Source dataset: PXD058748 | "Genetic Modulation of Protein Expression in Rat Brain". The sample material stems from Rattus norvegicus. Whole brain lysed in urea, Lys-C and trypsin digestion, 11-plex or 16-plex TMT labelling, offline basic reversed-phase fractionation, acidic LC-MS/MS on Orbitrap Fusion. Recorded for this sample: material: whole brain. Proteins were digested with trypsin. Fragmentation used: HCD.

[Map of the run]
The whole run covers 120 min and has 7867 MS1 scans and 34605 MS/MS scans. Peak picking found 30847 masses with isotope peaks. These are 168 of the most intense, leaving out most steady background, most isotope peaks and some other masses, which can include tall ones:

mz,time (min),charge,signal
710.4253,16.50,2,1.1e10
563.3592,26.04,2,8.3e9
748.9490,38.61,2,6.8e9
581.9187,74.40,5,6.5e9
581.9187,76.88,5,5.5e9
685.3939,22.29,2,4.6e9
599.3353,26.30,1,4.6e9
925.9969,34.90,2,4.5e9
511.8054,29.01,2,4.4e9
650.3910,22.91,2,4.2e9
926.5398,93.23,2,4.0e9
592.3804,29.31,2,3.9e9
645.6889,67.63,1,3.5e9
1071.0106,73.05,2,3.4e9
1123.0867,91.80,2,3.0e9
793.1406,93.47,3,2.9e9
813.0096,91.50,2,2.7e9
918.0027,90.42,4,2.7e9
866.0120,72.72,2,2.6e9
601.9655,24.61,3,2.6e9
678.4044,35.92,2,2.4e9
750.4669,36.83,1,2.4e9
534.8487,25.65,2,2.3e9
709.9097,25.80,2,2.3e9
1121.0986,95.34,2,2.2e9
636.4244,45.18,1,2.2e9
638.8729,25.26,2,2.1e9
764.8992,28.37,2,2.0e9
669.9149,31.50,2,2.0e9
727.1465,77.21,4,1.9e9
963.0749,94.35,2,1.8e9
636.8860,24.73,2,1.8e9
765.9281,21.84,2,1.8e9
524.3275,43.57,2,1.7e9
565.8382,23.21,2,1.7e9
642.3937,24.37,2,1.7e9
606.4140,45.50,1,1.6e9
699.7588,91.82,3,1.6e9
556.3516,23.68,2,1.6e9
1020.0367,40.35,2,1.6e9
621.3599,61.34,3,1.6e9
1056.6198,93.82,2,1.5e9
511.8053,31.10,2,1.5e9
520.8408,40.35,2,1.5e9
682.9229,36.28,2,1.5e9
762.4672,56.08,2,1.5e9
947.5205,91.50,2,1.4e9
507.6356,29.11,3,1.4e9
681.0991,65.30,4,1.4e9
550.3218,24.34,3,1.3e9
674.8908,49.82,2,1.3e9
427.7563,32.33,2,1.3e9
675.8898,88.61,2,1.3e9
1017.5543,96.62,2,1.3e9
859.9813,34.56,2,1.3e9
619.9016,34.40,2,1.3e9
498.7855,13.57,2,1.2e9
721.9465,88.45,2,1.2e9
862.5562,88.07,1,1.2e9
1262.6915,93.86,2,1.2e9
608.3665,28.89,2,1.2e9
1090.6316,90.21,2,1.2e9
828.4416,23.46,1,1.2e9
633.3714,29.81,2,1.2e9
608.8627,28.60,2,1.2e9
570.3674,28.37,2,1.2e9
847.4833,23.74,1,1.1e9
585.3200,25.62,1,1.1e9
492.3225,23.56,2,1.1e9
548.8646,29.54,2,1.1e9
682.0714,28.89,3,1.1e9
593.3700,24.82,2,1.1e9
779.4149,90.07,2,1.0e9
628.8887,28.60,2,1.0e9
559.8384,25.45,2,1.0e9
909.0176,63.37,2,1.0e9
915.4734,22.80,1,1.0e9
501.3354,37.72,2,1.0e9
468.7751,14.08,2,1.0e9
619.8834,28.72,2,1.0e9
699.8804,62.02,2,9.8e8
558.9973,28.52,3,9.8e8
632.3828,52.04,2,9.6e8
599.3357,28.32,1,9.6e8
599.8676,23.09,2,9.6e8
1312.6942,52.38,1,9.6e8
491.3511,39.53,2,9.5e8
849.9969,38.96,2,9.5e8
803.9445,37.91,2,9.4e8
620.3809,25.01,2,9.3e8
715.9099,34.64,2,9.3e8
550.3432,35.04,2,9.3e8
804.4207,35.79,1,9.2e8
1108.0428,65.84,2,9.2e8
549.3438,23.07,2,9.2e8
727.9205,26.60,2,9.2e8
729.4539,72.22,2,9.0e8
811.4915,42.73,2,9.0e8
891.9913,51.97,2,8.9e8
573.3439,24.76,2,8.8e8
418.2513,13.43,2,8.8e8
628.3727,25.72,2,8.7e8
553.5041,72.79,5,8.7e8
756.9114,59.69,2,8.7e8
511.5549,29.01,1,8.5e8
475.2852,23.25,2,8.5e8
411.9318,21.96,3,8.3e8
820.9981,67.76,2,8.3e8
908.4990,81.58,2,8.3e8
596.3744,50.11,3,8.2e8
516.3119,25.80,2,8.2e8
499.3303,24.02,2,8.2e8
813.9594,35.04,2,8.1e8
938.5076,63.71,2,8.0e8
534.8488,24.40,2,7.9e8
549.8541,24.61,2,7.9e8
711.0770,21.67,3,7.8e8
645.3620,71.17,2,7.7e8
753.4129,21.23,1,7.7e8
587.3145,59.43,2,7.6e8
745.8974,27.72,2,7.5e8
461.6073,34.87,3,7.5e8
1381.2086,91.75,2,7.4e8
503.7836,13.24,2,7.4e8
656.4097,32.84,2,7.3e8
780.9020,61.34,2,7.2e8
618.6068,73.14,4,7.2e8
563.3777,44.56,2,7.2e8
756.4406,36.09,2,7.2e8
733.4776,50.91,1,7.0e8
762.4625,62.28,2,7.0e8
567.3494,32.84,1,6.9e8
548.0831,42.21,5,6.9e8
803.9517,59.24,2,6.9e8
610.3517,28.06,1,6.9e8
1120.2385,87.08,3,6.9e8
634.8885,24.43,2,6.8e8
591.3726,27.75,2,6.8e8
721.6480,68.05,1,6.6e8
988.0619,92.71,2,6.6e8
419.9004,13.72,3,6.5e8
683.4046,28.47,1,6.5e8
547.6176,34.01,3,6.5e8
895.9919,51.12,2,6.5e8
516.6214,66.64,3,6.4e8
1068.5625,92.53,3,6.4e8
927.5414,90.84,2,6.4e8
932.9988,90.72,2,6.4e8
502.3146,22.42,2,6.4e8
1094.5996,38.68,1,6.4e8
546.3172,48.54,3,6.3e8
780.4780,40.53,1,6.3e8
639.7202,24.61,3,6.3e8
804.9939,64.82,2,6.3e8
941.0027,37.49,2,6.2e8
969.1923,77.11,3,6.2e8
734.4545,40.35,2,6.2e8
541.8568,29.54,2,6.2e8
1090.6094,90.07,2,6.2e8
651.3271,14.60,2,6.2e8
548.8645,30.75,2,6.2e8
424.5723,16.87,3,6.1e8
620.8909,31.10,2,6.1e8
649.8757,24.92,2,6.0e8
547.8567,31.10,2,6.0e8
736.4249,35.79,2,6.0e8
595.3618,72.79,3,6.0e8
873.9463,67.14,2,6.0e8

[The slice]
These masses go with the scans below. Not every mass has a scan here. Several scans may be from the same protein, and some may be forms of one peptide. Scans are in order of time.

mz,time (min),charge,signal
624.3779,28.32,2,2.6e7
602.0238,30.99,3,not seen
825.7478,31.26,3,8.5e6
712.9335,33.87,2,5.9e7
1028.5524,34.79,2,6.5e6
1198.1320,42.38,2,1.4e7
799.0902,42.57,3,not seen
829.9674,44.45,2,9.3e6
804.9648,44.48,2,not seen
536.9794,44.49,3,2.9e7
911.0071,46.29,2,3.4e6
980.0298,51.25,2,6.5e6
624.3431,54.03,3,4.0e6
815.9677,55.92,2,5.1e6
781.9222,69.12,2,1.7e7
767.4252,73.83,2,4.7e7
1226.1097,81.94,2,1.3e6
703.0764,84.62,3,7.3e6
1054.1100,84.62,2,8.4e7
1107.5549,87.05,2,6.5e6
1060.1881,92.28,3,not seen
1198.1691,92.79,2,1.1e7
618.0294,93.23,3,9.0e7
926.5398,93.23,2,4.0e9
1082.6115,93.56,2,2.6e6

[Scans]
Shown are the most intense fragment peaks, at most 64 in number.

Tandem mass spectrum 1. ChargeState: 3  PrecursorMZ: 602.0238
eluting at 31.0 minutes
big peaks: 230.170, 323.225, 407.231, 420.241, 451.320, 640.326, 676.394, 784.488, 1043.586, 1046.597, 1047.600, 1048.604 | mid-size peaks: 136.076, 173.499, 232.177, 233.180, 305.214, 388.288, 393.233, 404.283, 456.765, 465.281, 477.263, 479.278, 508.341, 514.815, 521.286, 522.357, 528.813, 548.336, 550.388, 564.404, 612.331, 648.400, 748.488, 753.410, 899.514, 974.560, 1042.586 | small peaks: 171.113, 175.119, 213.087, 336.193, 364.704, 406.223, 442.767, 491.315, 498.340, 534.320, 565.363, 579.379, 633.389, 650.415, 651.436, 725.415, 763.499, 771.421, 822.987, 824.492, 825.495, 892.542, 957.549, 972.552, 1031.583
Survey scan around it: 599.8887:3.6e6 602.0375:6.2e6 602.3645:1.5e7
Ion assignments:
* 451.320 = y1
* 522.357 = y2
* 650.415 = y3
* 763.499 = y4
* 892.542 = y5
* 404.283 = b1
* 491.315 = b2
* 548.336 = b3
* 676.394 = b4
* 407.231 = b5 2+
* 456.765 = b6 2+
* 521.286 = b7 2+
* 633.389 = y3-NH3
* 648.400 = a4
* 305.214 = whole tag
Interpretation: (tmtpro)-VSGQHVEIQAK(tmtpro) (99%)

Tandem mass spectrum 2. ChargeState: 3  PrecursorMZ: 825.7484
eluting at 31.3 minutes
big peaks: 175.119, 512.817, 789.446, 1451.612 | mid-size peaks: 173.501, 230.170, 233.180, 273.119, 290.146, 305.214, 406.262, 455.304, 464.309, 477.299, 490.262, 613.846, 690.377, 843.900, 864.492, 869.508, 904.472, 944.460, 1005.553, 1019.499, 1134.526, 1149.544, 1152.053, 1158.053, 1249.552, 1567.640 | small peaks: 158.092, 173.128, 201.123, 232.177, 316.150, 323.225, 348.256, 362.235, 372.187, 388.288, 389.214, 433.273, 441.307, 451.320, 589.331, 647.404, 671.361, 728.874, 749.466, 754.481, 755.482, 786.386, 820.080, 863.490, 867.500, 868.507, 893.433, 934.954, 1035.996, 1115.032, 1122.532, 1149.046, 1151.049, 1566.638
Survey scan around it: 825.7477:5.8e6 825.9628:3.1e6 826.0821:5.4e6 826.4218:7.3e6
Ion assignments:
* 175.119 = y1
* 290.146 = y2
* 389.214 = y3
* 490.262 = y4
* 589.331 = y5
* 690.377 = y6
* 789.446 = y7
* 904.472 = y8
* 1019.499 = y9
* 1134.526 = y10
* 1249.552 = y11
* 1451.612 = y13
* 1566.638 = y14
* 406.262 = b1
* 477.299 = b2
* 455.304 = b3 2+
* 512.817 = b4 2+
* 613.846 = b6 2+
* 671.361 = b7 2+
* 728.874 = b8 2+
* 786.386 = b9 2+
* 843.900 = b10 2+
* 893.433 = b11 2+
* 158.092 = y1-NH3
* 273.119 = y2-NH3
* 372.187 = y3-NH3
* 934.954 = b12-H2O 2+
* 820.080 = parent-NH3 3+
* 173.128 = internal-VT-CO
* 201.123 = internal-VT
* 316.150 = internal-DVT
* 305.214 = whole tag
* 1567.640 = y14 13C
Interpretation: (tmtpro)-TAK(tmtpro)DSDDDDDVTVTVDR (99%)

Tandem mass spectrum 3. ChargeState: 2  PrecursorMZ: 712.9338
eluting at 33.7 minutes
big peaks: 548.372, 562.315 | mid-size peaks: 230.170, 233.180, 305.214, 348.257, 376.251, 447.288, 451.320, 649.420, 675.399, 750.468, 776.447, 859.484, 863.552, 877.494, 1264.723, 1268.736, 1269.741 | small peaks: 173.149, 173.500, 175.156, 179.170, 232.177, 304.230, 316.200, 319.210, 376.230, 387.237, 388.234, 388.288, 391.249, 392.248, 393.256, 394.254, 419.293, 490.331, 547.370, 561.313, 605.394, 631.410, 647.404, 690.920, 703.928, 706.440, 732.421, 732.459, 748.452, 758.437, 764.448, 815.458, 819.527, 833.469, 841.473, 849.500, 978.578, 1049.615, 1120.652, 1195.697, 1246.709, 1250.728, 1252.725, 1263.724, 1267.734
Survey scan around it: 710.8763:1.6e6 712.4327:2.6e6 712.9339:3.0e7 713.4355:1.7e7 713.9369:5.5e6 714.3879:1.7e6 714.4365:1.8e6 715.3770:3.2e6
Ion assignments:
* 451.320 = y1
* 548.372 = y2
* 649.420 = y3
* 750.468 = y4
* 863.552 = y5
* 978.578 = y6
* 1049.615 = y7
* 376.251 = b1
* 447.288 = b2
* 562.315 = b3
* 675.399 = b4
* 776.447 = b5
* 877.494 = b6
* 631.410 = y3-H2O
* 732.459 = y4-H2O
* 758.437 = b5-H2O
* 859.484 = b6-H2O
* 348.257 = a1
* 419.293 = a2
* 647.404 = a4
* 748.452 = a5
* 849.500 = a6
* 703.928 = parent-H2O 2+
* 305.214 = whole tag
Interpretation: (tmtpro)-AADITTPK(tmtpro) (99%)

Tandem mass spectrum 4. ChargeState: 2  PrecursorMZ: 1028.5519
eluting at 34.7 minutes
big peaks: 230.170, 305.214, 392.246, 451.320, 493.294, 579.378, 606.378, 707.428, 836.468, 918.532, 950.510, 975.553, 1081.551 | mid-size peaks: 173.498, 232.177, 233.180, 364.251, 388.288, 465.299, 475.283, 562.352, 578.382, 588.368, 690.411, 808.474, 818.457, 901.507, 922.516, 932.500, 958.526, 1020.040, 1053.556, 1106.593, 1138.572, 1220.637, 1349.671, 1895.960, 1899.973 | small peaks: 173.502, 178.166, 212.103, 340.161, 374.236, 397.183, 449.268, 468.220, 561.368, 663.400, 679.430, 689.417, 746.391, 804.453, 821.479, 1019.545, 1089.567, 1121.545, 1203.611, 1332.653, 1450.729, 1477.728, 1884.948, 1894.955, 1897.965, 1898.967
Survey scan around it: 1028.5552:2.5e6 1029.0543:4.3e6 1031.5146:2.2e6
Ion assignments:
* 451.320 = y1
* 579.378 = y2
* 821.479 = y4
* 918.532 = y5
* 975.553 = y6
* 1106.593 = y7
* 1220.637 = y8
* 1450.729 = y10
* 392.246 = b1
* 493.294 = b2
* 606.378 = b3
* 707.428 = b4
* 836.468 = b5
* 950.510 = b6
* 1081.551 = b7
* 1138.572 = b8
* 1349.671 = b10
* 1477.728 = b11
* 561.368 = y2-H2O
* 562.352 = y2-NH3
* 690.411 = y3-NH3
* 804.453 = y4-NH3
* 901.507 = y5-NH3
* 958.526 = y6-NH3
* 1089.567 = y7-NH3
* 1203.611 = y8-NH3
* 475.283 = b2-H2O
* 588.368 = b3-H2O
* 689.417 = b4-H2O
* 818.457 = b5-H2O
* 932.500 = b6-H2O
* 1121.545 = b8-NH3
* 1332.653 = b10-NH3
* 364.251 = a1
* 465.299 = a2
* 578.382 = a3
* 679.430 = a4
* 808.474 = a5
* 922.516 = a6
* 1053.556 = a7
* 1019.545 = parent-H2O 2+
* 1020.040 = parent-NH3 2+
* 212.103 = internal-PN
* 340.161 = internal-PNQ
* 397.183 = internal-GPNQ
* 468.220 = internal-PNQQ
* 305.214 = whole tag
Interpretation: (tmtpro)-STLTENMGPNQQK(tmtpro) (99%)

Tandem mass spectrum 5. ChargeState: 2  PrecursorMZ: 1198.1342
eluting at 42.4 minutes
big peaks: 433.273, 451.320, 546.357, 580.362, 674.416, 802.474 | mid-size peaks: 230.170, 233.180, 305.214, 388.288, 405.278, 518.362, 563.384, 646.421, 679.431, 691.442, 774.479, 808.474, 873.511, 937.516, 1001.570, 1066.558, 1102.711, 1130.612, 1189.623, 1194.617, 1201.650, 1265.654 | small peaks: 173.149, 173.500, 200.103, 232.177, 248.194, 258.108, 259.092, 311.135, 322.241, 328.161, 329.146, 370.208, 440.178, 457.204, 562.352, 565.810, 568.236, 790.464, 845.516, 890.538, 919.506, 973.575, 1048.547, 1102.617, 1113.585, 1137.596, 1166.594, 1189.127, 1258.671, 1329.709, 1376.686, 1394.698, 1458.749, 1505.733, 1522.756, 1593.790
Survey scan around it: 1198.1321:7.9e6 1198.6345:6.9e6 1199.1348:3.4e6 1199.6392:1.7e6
Ion assignments:
* 451.320 = y1
* 580.362 = y2
* 679.431 = y3
* 808.474 = y4
* 937.516 = y5
* 1066.558 = y6
* 1137.596 = y7
* 1194.617 = y8
* 1265.654 = y9
* 1394.698 = y10
* 1522.756 = y11
* 1593.790 = y12
* 433.273 = b1
* 546.357 = b2
* 674.416 = b3
* 802.474 = b4
* 873.511 = b5
* 1001.570 = b6
* 1130.612 = b7
* 1201.650 = b8
* 1258.671 = b9
* 1329.709 = b10
* 1458.749 = b11
* 562.352 = y2-H2O
* 790.464 = y4-H2O
* 919.506 = y5-H2O
* 1048.547 = y6-H2O
* 1376.686 = y10-H2O
* 1505.733 = y11-NH3
* 1113.585 = b7-NH3
* 405.278 = a1
* 518.362 = a2
* 646.421 = a3
* 774.479 = a4
* 845.516 = a5
* 973.575 = a6
* 1102.617 = a7
* 1189.127 = parent-H2O 2+
* 1189.623 = parent-NH3 2+
* 200.103 = internal-QA
* 258.108 = internal-QE
* 259.092 = internal-EE
* 311.135 = internal-AQE-H2O
* 328.161 = internal-QQA
* 329.146 = internal-AQE
* 370.208 = internal-LQQ
* 457.204 = internal-QAQE
* 305.214 = whole tag
Interpretation: (tmtpro)-QLQQAQEAGAEEEVEK(tmtpro) (99%)

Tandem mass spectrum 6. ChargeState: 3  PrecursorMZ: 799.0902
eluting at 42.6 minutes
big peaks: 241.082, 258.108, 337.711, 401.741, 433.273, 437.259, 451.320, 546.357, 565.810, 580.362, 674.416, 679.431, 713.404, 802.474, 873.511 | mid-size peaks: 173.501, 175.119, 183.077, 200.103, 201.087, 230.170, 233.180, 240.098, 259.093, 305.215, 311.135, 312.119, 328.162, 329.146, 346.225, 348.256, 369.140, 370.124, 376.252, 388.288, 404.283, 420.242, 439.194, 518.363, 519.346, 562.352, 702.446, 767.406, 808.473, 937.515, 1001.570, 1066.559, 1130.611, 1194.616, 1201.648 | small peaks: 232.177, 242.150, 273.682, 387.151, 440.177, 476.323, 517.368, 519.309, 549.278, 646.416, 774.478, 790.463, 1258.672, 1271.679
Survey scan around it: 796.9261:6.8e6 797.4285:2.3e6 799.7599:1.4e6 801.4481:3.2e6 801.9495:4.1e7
The same neutral mass as scan 5, in a different charge state and at about the same time. Recurring here: that scan's b9, y1, y2, y3, y4, y5, y6 and y8.
Ion assignments:
* 451.320 = y1
* 580.362 = y2
* 679.431 = y3
* 808.473 = y4
* 937.515 = y5
* 1066.559 = y6
* 1194.616 = y8
* 433.273 = b1
* 546.357 = b2
* 674.416 = b3
* 802.474 = b4
* 873.511 = b5
* 1001.570 = b6
* 1130.611 = b7
* 1201.648 = b8
* 1258.672 = b9
* 562.352 = y2-H2O
* 790.463 = y4-H2O
* 518.363 = a2
* 646.416 = a3
* 774.478 = a4
* 183.077 = internal-EA-H2O
* 200.103 = internal-QA
* 201.087 = internal-EA
* 240.098 = internal-QE-H2O
* 241.082 = internal-EE-H2O
* 242.150 = internal-LQ
* 258.108 = internal-QE
* 259.093 = internal-EE
* 311.135 = internal-AQE-H2O
* 328.162 = internal-QQA
* 329.146 = internal-AQE
* 387.151 = internal-GAEE
* 305.215 = whole tag
Interpretation: (tmtpro)-QLQQAQEAGAEEEVEK(tmtpro) (99%)

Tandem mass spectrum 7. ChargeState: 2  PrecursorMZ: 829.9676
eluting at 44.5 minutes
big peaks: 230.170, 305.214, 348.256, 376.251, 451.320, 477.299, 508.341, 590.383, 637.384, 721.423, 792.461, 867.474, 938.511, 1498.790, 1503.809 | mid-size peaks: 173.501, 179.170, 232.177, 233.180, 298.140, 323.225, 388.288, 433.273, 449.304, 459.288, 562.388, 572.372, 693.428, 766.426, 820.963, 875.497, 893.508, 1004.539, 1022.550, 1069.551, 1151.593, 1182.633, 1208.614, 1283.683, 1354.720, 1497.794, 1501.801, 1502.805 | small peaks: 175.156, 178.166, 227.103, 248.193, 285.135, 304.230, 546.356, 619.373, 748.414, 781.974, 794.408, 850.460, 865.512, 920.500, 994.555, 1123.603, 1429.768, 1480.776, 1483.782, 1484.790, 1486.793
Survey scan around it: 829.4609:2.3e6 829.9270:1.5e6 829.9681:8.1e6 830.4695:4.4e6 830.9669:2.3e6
Ion assignments:
* 451.320 = y1
* 508.341 = y2
* 637.384 = y3
* 766.426 = y4
* 1283.683 = y8
* 376.251 = b1
* 893.508 = b5
* 1022.550 = b6
* 1151.593 = b7
* 1208.614 = b8
* 619.373 = y3-H2O
* 748.414 = y4-H2O
* 875.497 = b5-H2O
* 1004.539 = b6-H2O
* 348.256 = a1
* 865.512 = a5
* 994.555 = a6
* 1123.603 = a7
* 820.963 = parent-H2O 2+
* 305.214 = whole tag
Interpretation: (tmtpro)-AFLQEEEGK(tmtpro) (70%)

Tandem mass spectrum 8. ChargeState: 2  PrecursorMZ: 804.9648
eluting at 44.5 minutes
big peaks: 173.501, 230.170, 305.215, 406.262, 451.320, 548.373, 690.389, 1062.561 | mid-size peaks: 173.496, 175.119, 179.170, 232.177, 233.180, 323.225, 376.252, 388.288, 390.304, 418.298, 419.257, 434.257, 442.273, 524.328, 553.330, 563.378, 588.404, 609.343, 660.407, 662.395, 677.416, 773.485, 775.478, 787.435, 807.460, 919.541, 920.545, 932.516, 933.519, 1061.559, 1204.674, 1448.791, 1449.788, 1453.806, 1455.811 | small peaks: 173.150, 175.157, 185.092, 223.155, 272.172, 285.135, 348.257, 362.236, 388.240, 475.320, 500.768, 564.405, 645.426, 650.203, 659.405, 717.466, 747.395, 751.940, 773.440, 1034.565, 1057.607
Ion assignments:
* 451.320 = y1
* 548.373 = y2
* 677.416 = y3
* 919.541 = y5
* 406.262 = b1
* 553.330 = b2
* 690.389 = b3
* 932.516 = b5
* 1061.559 = b6
* 659.405 = y3-H2O
* 662.395 = a3
* 305.215 = whole tag
Interpretation: (tmtpro)-TFHIEEPK(tmtpro) (98%)

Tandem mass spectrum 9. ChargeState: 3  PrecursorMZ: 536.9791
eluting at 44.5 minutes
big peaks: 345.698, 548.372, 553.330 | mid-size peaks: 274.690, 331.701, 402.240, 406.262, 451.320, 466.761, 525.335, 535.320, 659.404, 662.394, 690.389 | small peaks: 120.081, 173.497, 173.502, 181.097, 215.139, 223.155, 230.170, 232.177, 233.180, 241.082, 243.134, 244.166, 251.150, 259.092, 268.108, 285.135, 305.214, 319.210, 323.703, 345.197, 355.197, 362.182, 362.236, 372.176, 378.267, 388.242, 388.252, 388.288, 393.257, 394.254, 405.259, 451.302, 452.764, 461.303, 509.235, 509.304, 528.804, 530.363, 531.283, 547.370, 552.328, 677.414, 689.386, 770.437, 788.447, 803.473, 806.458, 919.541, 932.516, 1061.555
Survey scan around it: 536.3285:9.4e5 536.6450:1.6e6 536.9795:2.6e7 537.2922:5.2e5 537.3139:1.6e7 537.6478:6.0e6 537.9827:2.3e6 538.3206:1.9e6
Same neutral mass as scan 8, at another charge and at about the same time. The peaks in common include scan 8's b2, b3, b5, b6, y1, y2, y3 and y5.
Ion assignments:
* 451.320 = y1
* 548.372 = y2
* 274.690 = y2 2+
* 677.414 = y3
* 806.458 = y4
* 919.541 = y5
* 528.804 = y6 2+
* 406.262 = b1
* 553.330 = b2
* 690.389 = b3
* 345.698 = b3 2+
* 803.473 = b4
* 402.240 = b4 2+
* 932.516 = b5
* 466.761 = b5 2+
* 1061.555 = b6
* 531.283 = b6 2+
* 530.363 = y2-H2O
* 659.404 = y3-H2O
* 788.447 = y4-H2O
* 535.320 = b2-H2O
* 378.267 = a1
* 525.335 = a2
* 662.394 = a3
* 215.139 = internal-IE-CO
* 223.155 = internal-HI-CO
* 241.082 = internal-EE-H2O
* 243.134 = internal-IE
* 251.150 = internal-HI
* 259.092 = internal-EE
* 285.135 = internal-FH
* 372.176 = internal-IEE
* 509.235 = internal-HIEE
* 120.081 = imm. F
* 305.214 = whole tag
Interpretation: (tmtpro)-TFHIEEPK(tmtpro) (99%)

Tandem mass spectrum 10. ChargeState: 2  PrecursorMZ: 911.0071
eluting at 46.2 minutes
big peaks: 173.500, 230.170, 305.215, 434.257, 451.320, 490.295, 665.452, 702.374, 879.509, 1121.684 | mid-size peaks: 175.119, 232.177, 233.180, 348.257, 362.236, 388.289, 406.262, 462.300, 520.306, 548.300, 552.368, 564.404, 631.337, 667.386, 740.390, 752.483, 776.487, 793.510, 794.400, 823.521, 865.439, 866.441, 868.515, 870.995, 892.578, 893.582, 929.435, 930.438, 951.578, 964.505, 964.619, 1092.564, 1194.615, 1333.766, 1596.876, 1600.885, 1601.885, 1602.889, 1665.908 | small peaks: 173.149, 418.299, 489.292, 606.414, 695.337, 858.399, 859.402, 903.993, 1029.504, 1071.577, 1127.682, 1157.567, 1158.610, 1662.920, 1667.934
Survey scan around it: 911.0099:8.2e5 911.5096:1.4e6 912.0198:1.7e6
Ion assignments:
* 451.320 = y1
* 564.404 = y2
* 665.452 = y3
* 793.510 = y4
* 892.578 = y5
* 434.257 = b1
* 548.300 = b2
* 695.337 = b3
* 858.399 = b4
* 929.435 = b5
* 776.487 = y4-NH3
* 631.337 = b3-CH4SO
* 794.400 = b4-CH4SO
* 865.439 = b5-CH4SO
* 964.505 = b6-CH4SO
* 1092.564 = b7-CH4SO
* 406.262 = a1
* 520.306 = a2
* 305.215 = whole tag
* 859.402 = b4 13C
* 866.441 = b5-CH4SO 13C
* 893.582 = y5 13C
Interpretation: (tmtpro)-ENM(ox)YAVQTLK(tmtpro) (99%)

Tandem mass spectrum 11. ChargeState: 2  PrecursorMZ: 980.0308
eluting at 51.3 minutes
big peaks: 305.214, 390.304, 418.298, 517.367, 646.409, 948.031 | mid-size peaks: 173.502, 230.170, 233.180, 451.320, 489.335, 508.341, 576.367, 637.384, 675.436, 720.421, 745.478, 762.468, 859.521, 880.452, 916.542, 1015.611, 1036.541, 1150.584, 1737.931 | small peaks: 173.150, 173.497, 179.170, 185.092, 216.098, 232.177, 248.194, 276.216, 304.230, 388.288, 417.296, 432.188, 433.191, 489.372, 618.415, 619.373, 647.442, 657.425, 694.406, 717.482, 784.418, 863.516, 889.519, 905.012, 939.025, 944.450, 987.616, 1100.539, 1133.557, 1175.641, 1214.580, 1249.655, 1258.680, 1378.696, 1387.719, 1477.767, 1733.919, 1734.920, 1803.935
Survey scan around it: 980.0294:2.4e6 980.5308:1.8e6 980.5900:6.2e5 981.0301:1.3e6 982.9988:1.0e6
Ion assignments:
* 451.320 = y1
* 508.341 = y2
* 637.384 = y3
* 784.418 = y4
* 944.450 = y5
* 1100.539 = y7
* 1214.580 = y8
* 418.298 = b1
* 517.367 = b2
* 646.409 = b3
* 745.478 = b4
* 859.521 = b5
* 916.542 = b6
* 1015.611 = b7
* 1175.641 = b8
* 619.373 = y3-H2O
* 720.421 = y4-CH4SO
* 880.452 = y5-CH4SO
* 1036.541 = y7-CH4SO
* 1150.584 = y8-CH4SO
* 1249.655 = y9-CH4SO
* 1378.696 = y10-CH4SO
* 1477.767 = y11-CH4SO
* 1258.680 = b9-CH4SO
* 1387.719 = b10-CH4SO
* 390.304 = a1
* 489.372 = a2
* 618.415 = a3
* 717.482 = a4
* 987.616 = a7
* 948.031 = parent-CH4SO 2+
* 305.214 = whole tag
Interpretation: (tmtpro)-IVEVNGVC(cam)M(ox)EGK(tmtpro) (99%)

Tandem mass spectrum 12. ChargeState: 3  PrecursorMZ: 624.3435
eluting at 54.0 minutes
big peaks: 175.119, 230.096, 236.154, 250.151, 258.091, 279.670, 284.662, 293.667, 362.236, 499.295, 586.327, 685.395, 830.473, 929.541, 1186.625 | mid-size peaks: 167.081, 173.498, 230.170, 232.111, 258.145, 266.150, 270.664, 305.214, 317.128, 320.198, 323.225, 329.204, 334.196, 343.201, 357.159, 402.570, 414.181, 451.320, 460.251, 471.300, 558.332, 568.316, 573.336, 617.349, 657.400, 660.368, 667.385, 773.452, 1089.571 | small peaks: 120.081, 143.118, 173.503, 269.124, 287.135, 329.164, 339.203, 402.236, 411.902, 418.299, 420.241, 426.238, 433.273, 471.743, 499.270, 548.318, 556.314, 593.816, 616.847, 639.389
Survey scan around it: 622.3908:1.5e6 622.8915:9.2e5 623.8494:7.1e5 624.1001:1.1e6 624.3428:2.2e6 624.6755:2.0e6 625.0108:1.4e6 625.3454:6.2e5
Ion assignments:
* 175.119 = y1
* 460.251 = y4
* 573.336 = y5
* 660.368 = y6
* 773.452 = y7
* 830.473 = y8
* 929.541 = y9
* 1089.571 = y10
* 1186.625 = y11
* 593.816 = y11 2+
* 362.236 = b1
* 499.295 = b2
* 250.151 = b2 2+
* 586.327 = b3
* 293.667 = b3 2+
* 685.395 = b4
* 343.201 = b4 2+
* 471.743 = b6 2+
* 287.135 = y2-NH3
* 556.314 = y5-NH3
* 568.316 = b3-H2O
* 284.662 = b3-H2O 2+
* 667.385 = b4-H2O
* 334.196 = b4-H2O 2+
* 471.300 = a2
* 558.332 = a3
* 657.400 = a4
* 230.096 = internal-PC(cam)-CO
* 258.091 = internal-PC(cam)
* 258.145 = internal-GLS
* 317.128 = internal-C(cam)VG
* 357.159 = internal-VPC(cam)
* 414.181 = internal-PC(cam)VG
* 305.214 = whole tag
Interpretation: (tmtpro)-GHSVPC(cam)VGLSIGVER (99%)

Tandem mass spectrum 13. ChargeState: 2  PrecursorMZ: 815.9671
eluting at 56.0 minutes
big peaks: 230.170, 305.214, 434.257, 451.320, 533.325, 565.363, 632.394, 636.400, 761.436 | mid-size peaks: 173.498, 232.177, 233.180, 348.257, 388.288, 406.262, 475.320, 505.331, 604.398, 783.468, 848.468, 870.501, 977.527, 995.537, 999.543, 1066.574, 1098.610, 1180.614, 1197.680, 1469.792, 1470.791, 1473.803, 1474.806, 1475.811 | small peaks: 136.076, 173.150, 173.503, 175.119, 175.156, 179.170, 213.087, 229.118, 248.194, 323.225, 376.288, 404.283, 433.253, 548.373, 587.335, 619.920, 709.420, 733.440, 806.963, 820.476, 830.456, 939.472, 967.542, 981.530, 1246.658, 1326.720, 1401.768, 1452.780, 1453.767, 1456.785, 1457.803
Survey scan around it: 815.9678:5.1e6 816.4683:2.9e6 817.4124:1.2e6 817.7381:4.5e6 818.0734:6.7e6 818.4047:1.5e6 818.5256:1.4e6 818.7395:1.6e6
Ion assignments:
* 451.320 = y1
* 565.363 = y2
* 636.400 = y3
* 783.468 = y4
* 870.501 = y5
* 999.543 = y6
* 1098.610 = y7
* 1197.680 = y8
* 434.257 = b1
* 533.325 = b2
* 632.394 = b3
* 761.436 = b4
* 848.468 = b5
* 995.537 = b6
* 1066.574 = b7
* 1180.614 = b8
* 981.530 = y6-H2O
* 830.456 = b5-H2O
* 977.527 = b6-H2O
* 406.262 = a1
* 505.331 = a2
* 604.398 = a3
* 733.440 = a4
* 820.476 = a5
* 967.542 = a6
* 806.963 = parent-H2O 2+
* 229.118 = internal-VE
* 305.214 = whole tag
Interpretation: (tmtpro)-EVVESFANK(tmtpro) (99%)

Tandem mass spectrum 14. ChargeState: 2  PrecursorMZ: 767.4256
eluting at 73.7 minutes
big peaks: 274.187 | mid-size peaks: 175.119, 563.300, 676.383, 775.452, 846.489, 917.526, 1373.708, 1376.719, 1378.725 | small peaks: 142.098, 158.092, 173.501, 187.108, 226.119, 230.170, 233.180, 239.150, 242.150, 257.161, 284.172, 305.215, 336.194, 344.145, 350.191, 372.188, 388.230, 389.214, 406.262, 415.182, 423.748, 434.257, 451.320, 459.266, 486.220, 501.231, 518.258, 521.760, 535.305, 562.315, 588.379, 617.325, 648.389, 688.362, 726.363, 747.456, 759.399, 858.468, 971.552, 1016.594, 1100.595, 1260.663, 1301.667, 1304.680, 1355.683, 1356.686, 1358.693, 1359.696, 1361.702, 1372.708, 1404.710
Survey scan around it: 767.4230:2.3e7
Ion assignments:
* 175.119 = y1
* 274.187 = y2
* 389.214 = y3
* 518.258 = y4
* 617.325 = y5
* 688.362 = y6
* 759.399 = y7
* 858.468 = y8
* 971.552 = y9
* 1100.595 = y10
* 434.257 = b1
* 563.300 = b2
* 676.383 = b3
* 775.452 = b4
* 846.489 = b5
* 917.526 = b6
* 1016.594 = b7
* 1260.663 = b9
* 158.092 = y1-NH3
* 257.161 = y2-NH3
* 372.188 = y3-NH3
* 501.231 = y4-NH3
* 406.262 = a1
* 535.305 = a2
* 648.389 = a3
* 747.456 = a4
* 242.150 = internal-VAA
* 344.145 = internal-VED
* 415.182 = internal-AVED
* 305.215 = whole tag
Interpretation: (tmtpro)-EELVAAVEDVR (99%)

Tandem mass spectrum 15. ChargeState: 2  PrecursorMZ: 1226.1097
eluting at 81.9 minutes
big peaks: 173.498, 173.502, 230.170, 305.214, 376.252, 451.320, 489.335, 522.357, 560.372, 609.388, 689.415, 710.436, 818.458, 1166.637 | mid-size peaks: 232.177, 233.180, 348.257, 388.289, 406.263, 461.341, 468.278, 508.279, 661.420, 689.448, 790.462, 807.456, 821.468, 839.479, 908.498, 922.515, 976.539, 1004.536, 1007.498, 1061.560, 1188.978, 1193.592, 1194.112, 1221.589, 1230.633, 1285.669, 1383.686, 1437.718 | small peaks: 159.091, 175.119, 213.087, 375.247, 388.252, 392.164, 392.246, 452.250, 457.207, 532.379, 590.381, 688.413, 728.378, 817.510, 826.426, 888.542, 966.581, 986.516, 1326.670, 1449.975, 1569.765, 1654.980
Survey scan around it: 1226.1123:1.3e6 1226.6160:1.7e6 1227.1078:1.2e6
Ion assignments:
* 451.320 = y1
* 522.357 = y2
* 609.388 = y3
* 710.436 = y4
* 839.479 = y5
* 986.516 = y6
* 1230.633 = y8
* 376.252 = b1
* 489.335 = b2
* 560.372 = b3
* 689.415 = b4
* 818.458 = b5
* 1004.536 = b6
* 1061.560 = b7
* 1221.589 = b8
* 821.468 = y5-H2O
* 922.515 = y6-CH4SO
* 1166.637 = y8-CH4SO
* 1326.670 = y9-CH4SO
* 1383.686 = y10-CH4SO
* 1569.765 = y11-CH4SO
* 348.257 = a1
* 461.341 = a2
* 532.379 = a3
* 661.420 = a4
* 790.462 = a5
* 976.539 = a6
* 1193.592 = a8
* 1194.112 = parent-CH4SO 2+
* 392.164 = internal-PFM(ox)
* 159.091 = imm. W
* 305.214 = whole tag
Interpretation: (tmtpro)-ALAEEWGC(cam)PFM(ox)ETSAK(tmtpro) (99%)

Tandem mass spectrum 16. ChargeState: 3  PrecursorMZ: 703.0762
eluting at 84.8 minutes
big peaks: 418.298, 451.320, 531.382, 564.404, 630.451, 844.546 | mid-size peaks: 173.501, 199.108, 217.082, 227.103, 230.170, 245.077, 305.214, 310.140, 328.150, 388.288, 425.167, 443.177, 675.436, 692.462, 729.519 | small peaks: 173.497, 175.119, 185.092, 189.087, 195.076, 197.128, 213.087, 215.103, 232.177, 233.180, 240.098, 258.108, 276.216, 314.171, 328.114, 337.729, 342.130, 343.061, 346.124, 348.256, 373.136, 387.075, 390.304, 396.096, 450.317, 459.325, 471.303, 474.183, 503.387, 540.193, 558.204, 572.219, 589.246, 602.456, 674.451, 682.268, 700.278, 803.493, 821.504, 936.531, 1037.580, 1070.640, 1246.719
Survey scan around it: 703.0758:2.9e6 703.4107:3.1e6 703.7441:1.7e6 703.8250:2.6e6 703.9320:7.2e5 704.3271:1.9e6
Ion assignments:
* 451.320 = y1
* 564.404 = y2
* 692.462 = y3
* 821.504 = y4
* 936.531 = y5
* 1037.580 = y6
* 418.298 = b1
* 531.382 = b2
* 630.451 = b3
* 729.519 = b4
* 844.546 = b5
* 1070.640 = b7
* 674.451 = y3-H2O
* 675.436 = y3-NH3
* 803.493 = y4-H2O
* 390.304 = a1
* 503.387 = a2
* 602.456 = a3
* 185.092 = internal-DP-CO
* 189.087 = internal-TD-CO
* 199.108 = internal-PE-CO
* 213.087 = internal-DP
* 215.103 = internal-VD
* 217.082 = internal-TD
* 227.103 = internal-PE
* 240.098 = internal-EQ-H2O
* 245.077 = internal-DE
* 258.108 = internal-EQ
* 310.140 = internal-PET-H2O
* 314.171 = internal-VVD
* 328.114 = internal-ETD-H2O
* 328.150 = internal-PET
* 342.130 = internal-DPE
* 346.124 = internal-ETD
* 373.136 = internal-DEQ
* 443.177 = internal-DPET
* 474.183 = internal-TDEQ
* 572.219 = internal-PETDE
* 700.278 = internal-PETDEQ
* 305.214 = whole tag
Interpretation: (tmtpro)-LLVVDPETDEQLK(tmtpro) (99%)

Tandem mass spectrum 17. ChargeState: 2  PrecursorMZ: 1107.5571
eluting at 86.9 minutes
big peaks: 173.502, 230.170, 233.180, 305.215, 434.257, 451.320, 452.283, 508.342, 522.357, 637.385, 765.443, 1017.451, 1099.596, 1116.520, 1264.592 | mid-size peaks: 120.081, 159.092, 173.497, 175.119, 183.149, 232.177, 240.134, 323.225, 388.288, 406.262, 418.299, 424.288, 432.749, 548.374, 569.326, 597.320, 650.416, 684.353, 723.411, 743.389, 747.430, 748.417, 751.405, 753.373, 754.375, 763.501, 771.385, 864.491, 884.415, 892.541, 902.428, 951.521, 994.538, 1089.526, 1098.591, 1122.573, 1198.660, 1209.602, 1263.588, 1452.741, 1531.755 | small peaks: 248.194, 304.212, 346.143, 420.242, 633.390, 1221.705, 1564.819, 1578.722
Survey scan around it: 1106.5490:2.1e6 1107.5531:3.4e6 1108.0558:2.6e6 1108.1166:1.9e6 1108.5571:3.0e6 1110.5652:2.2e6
Ion assignments:
* 451.320 = y1
* 508.342 = y2
* 637.385 = y3
* 765.443 = y4
* 951.521 = y5
* 1098.591 = y6
* 434.257 = b1
* 597.320 = b2
* 684.353 = b3
* 771.385 = b4
* 902.428 = b5
* 1017.451 = b6
* 1116.520 = b7
* 1263.588 = b8
* 747.430 = y4-H2O
* 748.417 = y4-NH3
* 753.373 = b4-H2O
* 884.415 = b5-H2O
* 406.262 = a1
* 569.326 = a2
* 743.389 = a4
* 346.143 = internal-MDV
* 120.081 = imm. F
* 159.092 = imm. W
* 305.215 = whole tag
Interpretation: (tmtpro)-EYSSMDVFWQEGK(tmtpro) (99%)
Probably co-isolated: (tmtpro)-FGGGQLEESLELQAK(tmtpro), 2+, precursor 1107.61. Ions: y2 522.357, y3 650.416, b5 751.405, y4 763.501, b6 864.491, y5 892.541, b8 1122.573, b9 1209.602, y8 1221.705, b12 1564.819

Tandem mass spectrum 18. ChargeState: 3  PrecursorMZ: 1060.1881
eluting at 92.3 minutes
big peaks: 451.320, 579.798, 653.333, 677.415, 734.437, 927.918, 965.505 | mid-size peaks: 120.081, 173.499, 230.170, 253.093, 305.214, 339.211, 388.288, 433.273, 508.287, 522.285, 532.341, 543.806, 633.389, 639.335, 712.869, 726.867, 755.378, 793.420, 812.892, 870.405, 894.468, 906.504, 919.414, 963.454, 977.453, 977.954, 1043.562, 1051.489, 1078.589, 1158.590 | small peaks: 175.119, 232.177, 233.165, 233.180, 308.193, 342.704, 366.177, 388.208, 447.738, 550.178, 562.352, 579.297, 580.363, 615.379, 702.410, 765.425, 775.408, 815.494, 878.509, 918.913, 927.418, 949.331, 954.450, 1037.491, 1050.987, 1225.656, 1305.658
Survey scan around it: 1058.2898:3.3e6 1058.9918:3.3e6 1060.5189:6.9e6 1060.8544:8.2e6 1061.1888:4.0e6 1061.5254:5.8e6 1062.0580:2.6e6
Ion assignments:
* 451.320 = y1
* 580.363 = y2
* 677.415 = y3
* 339.211 = y3 2+
* 734.437 = y4
* 894.468 = y5
* 447.738 = y5 2+
* 965.505 = y6
* 1078.589 = y7
* 1225.656 = y8
* 433.273 = b1
* 532.341 = b2
* 633.389 = b3
* 793.420 = b4
* 906.504 = b5
* 1043.562 = b6
* 522.285 = b6 2+
* 1158.590 = b7
* 579.798 = b7 2+
* 1305.658 = b8
* 653.333 = b8 2+
* 726.867 = b9 2+
* 755.378 = b10 2+
* 812.892 = b11 2+
* 870.405 = b12 2+
* 927.918 = b13 2+
* 977.453 = b14 2+
* 1050.987 = b15 2+
* 562.352 = y2-H2O
* 615.379 = b3-H2O
* 775.408 = b4-H2O
* 918.913 = b13-H2O 2+
* 765.425 = a4
* 878.509 = a5
* 253.093 = internal-HD
* 366.177 = internal-LHD
* 120.081 = imm. F
* 305.214 = whole tag
* 919.414 = b13-H2O 2+ 13C
* 977.954 = b14 2+ 13C
* 1051.489 = b15 2+ 13C
Interpretation: (tmtpro)-QVTC(cam)LHDFFGDDDVFIAC(cam)GPEK(tmtpro) (99%)

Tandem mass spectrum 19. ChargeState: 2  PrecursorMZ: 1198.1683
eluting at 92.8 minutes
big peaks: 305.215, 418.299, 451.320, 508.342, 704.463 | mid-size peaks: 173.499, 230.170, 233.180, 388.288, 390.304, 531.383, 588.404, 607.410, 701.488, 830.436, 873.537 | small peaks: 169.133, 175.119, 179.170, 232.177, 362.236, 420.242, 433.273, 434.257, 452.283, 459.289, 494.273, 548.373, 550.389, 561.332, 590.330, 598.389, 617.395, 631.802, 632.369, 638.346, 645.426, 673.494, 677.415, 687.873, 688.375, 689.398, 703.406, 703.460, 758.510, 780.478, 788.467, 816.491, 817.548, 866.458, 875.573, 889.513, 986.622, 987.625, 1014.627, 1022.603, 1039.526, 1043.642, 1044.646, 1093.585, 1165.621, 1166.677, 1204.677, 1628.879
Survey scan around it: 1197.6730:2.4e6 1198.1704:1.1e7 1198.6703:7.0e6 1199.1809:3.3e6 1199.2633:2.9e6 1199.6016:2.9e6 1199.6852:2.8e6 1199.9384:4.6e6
Ion assignments:
* 451.320 = y1
* 508.342 = y2
* 607.410 = y3
* 704.463 = y4
* 817.548 = y5
* 418.299 = b1
* 531.383 = b2
* 588.404 = b3
* 701.488 = b4
* 758.510 = b5
* 873.537 = b6
* 986.622 = b7
* 1043.642 = b8
* 1014.627 = y8-CH4SO
* 390.304 = a1
* 673.494 = a4
* 305.215 = whole tag
* 987.625 = b7 13C
* 1044.646 = b8 13C
Interpretation: (tmtpro)-ILGLGDLGC(cam)NGM(ox)GIPVGK(tmtpro) (99%)

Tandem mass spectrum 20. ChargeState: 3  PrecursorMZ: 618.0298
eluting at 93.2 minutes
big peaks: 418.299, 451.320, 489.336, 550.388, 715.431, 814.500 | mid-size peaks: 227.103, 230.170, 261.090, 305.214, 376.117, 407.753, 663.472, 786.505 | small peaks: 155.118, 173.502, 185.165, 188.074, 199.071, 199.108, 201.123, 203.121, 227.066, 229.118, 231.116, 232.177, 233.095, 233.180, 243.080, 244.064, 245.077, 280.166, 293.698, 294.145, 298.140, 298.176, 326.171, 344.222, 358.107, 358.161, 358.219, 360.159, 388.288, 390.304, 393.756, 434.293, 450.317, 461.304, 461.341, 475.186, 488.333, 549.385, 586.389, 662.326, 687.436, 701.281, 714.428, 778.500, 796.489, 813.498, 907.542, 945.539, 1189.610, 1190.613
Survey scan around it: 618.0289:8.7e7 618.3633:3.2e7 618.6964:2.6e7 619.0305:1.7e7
Ion assignments:
* 451.320 = y1
* 550.388 = y2
* 663.472 = y3
* 778.500 = y4
* 907.542 = y5
* 418.299 = b1
* 489.336 = b2
* 586.389 = b3
* 715.431 = b4
* 814.500 = b5
* 945.539 = b6
* 1189.610 = b8
* 434.293 = y1-NH3
* 796.489 = b5-H2O
* 390.304 = a1
* 461.341 = a2
* 687.436 = a4
* 786.505 = a5
* 199.108 = internal-PE-CO
* 201.123 = internal-EV-CO
* 203.121 = internal-VM-CO
* 227.066 = internal-ED-H2O
* 227.103 = internal-PE
* 229.118 = internal-EV
* 231.116 = internal-VM
* 233.095 = internal-ME-CO
* 243.080 = internal-ME-H2O
* 245.077 = internal-ED
* 261.090 = internal-ME
* 298.140 = internal-APE
* 326.171 = internal-PEV
* 358.107 = internal-MED-H2O
* 358.161 = internal-EDL
* 360.159 = internal-EVM
* 376.117 = internal-MED
* 475.186 = internal-VMED
* 701.281 = internal-PEVMED
* 305.214 = whole tag
* 1190.613 = b8 13C
Interpretation: (tmtpro)-LAPEVMEDLVK(tmtpro) (99%)

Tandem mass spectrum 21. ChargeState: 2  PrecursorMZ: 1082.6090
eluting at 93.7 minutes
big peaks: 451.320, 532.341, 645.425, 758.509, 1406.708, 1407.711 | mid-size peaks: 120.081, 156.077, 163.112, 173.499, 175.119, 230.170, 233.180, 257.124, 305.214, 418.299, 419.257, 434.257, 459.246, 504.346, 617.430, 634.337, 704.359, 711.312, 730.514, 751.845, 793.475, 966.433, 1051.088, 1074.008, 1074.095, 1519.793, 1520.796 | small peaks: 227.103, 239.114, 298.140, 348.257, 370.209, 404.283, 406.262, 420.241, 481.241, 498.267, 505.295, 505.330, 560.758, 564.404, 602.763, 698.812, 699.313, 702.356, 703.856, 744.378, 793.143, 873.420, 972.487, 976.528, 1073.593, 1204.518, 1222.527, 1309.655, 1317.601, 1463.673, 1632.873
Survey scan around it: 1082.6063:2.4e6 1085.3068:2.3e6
Ion assignments:
* 175.119 = y1
* 1309.655 = y11
* 1406.708 = y12
* 703.856 = y12 2+
* 1519.793 = y13
* 1632.873 = y14
* 419.257 = b1
* 532.341 = b2
* 645.425 = b3
* 758.509 = b4
* 504.346 = a2
* 617.430 = a3
* 730.514 = a4
* 1074.095 = parent-NH3 2+
* 305.214 = whole tag
* 704.359 = y12 2+ 13C
* 1407.711 = y12 13C
* 1520.796 = y13 13C
Interpretation: (tmtpro)-NLIIPPSYLTSINQMR (90%)

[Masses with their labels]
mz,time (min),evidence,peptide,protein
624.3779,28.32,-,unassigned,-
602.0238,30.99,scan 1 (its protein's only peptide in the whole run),(tmtpro)-VSGQHVEIQAK(tmtpro),Rgma (rests on one peptide)
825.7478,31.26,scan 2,(tmtpro)-TAK(tmtpro)DSDDDDDVTVTVDR,Stx1a
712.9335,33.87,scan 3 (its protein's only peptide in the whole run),(tmtpro)-AADITTPK(tmtpro),Psip1 (rests on one peptide)
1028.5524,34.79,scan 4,(tmtpro)-STLTENMGPNQQK(tmtpro),Ranbp2
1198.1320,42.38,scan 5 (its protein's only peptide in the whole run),(tmtpro)-QLQQAQEAGAEEEVEK(tmtpro),Fen1 (rests on one peptide)
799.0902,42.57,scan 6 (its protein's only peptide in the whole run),(tmtpro)-QLQQAQEAGAEEEVEK(tmtpro),Fen1 (rests on one peptide)
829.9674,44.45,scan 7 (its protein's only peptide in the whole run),(tmtpro)-AFLQEEEGK(tmtpro) (uncertain),"Zcchc4, if the peptide is right (rests on one peptide)"
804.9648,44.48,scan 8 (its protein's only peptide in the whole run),(tmtpro)-TFHIEEPK(tmtpro),Pigt (rests on one peptide)
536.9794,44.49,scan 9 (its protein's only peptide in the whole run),(tmtpro)-TFHIEEPK(tmtpro),Pigt (rests on one peptide)
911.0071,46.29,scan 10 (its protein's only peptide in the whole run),(tmtpro)-ENM(ox)YAVQTLK(tmtpro),Epn1 (rests on one peptide)
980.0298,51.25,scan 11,(tmtpro)-IVEVNGVC(cam)M(ox)EGK(tmtpro),Nherf1
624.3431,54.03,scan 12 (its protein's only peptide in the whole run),(tmtpro)-GHSVPC(cam)VGLSIGVER,Hars2 (rests on one peptide)
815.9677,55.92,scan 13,(tmtpro)-EVVESFANK(tmtpro),Ranbp2
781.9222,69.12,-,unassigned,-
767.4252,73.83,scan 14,(tmtpro)-EELVAAVEDVR,Ctnna2
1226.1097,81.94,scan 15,(tmtpro)-ALAEEWGC(cam)PFM(ox)ETSAK(tmtpro),Rap2a
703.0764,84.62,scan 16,(tmtpro)-LLVVDPETDEQLK(tmtpro),Nherf1
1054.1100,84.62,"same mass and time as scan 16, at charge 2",(tmtpro)-LLVVDPETDEQLK(tmtpro),Nherf1
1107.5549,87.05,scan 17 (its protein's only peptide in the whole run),(tmtpro)-EYSSMDVFWQEGK(tmtpro),Sgpl1 (rests on one peptide)
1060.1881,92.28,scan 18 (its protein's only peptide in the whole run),(tmtpro)-QVTC(cam)LHDFFGDDDVFIAC(cam)GPEK(tmtpro),Dcx (rests on one peptide)
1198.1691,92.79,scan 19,(tmtpro)-ILGLGDLGC(cam)NGM(ox)GIPVGK(tmtpro),Me1
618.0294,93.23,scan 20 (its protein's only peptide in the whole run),(tmtpro)-LAPEVMEDLVK(tmtpro),Vsnl1 (rests on one peptide)
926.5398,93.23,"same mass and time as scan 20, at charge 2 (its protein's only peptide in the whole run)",(tmtpro)-LAPEVMEDLVK(tmtpro),Vsnl1 (rests on one peptide)
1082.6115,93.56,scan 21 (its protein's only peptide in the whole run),(tmtpro)-NLIIPPSYLTSINQMR,Dgke (rests on one peptide)

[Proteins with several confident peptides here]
- Scans 4 and 13: 2 peptides of E3 SUMO-protein ligase RanBP2 (Ranbp2, A0A8I5YC36). These scans cover residues 371-379 and 1103-1115 of its 3114 residues.
- Scans 11 and 16: 2 peptides of Na(+)/H(+) exchange regulatory cofactor NHE-RF1 (Nherf1, Q9JJ19). These scans cover residues 88-100 and 196-207 of its 356 residues.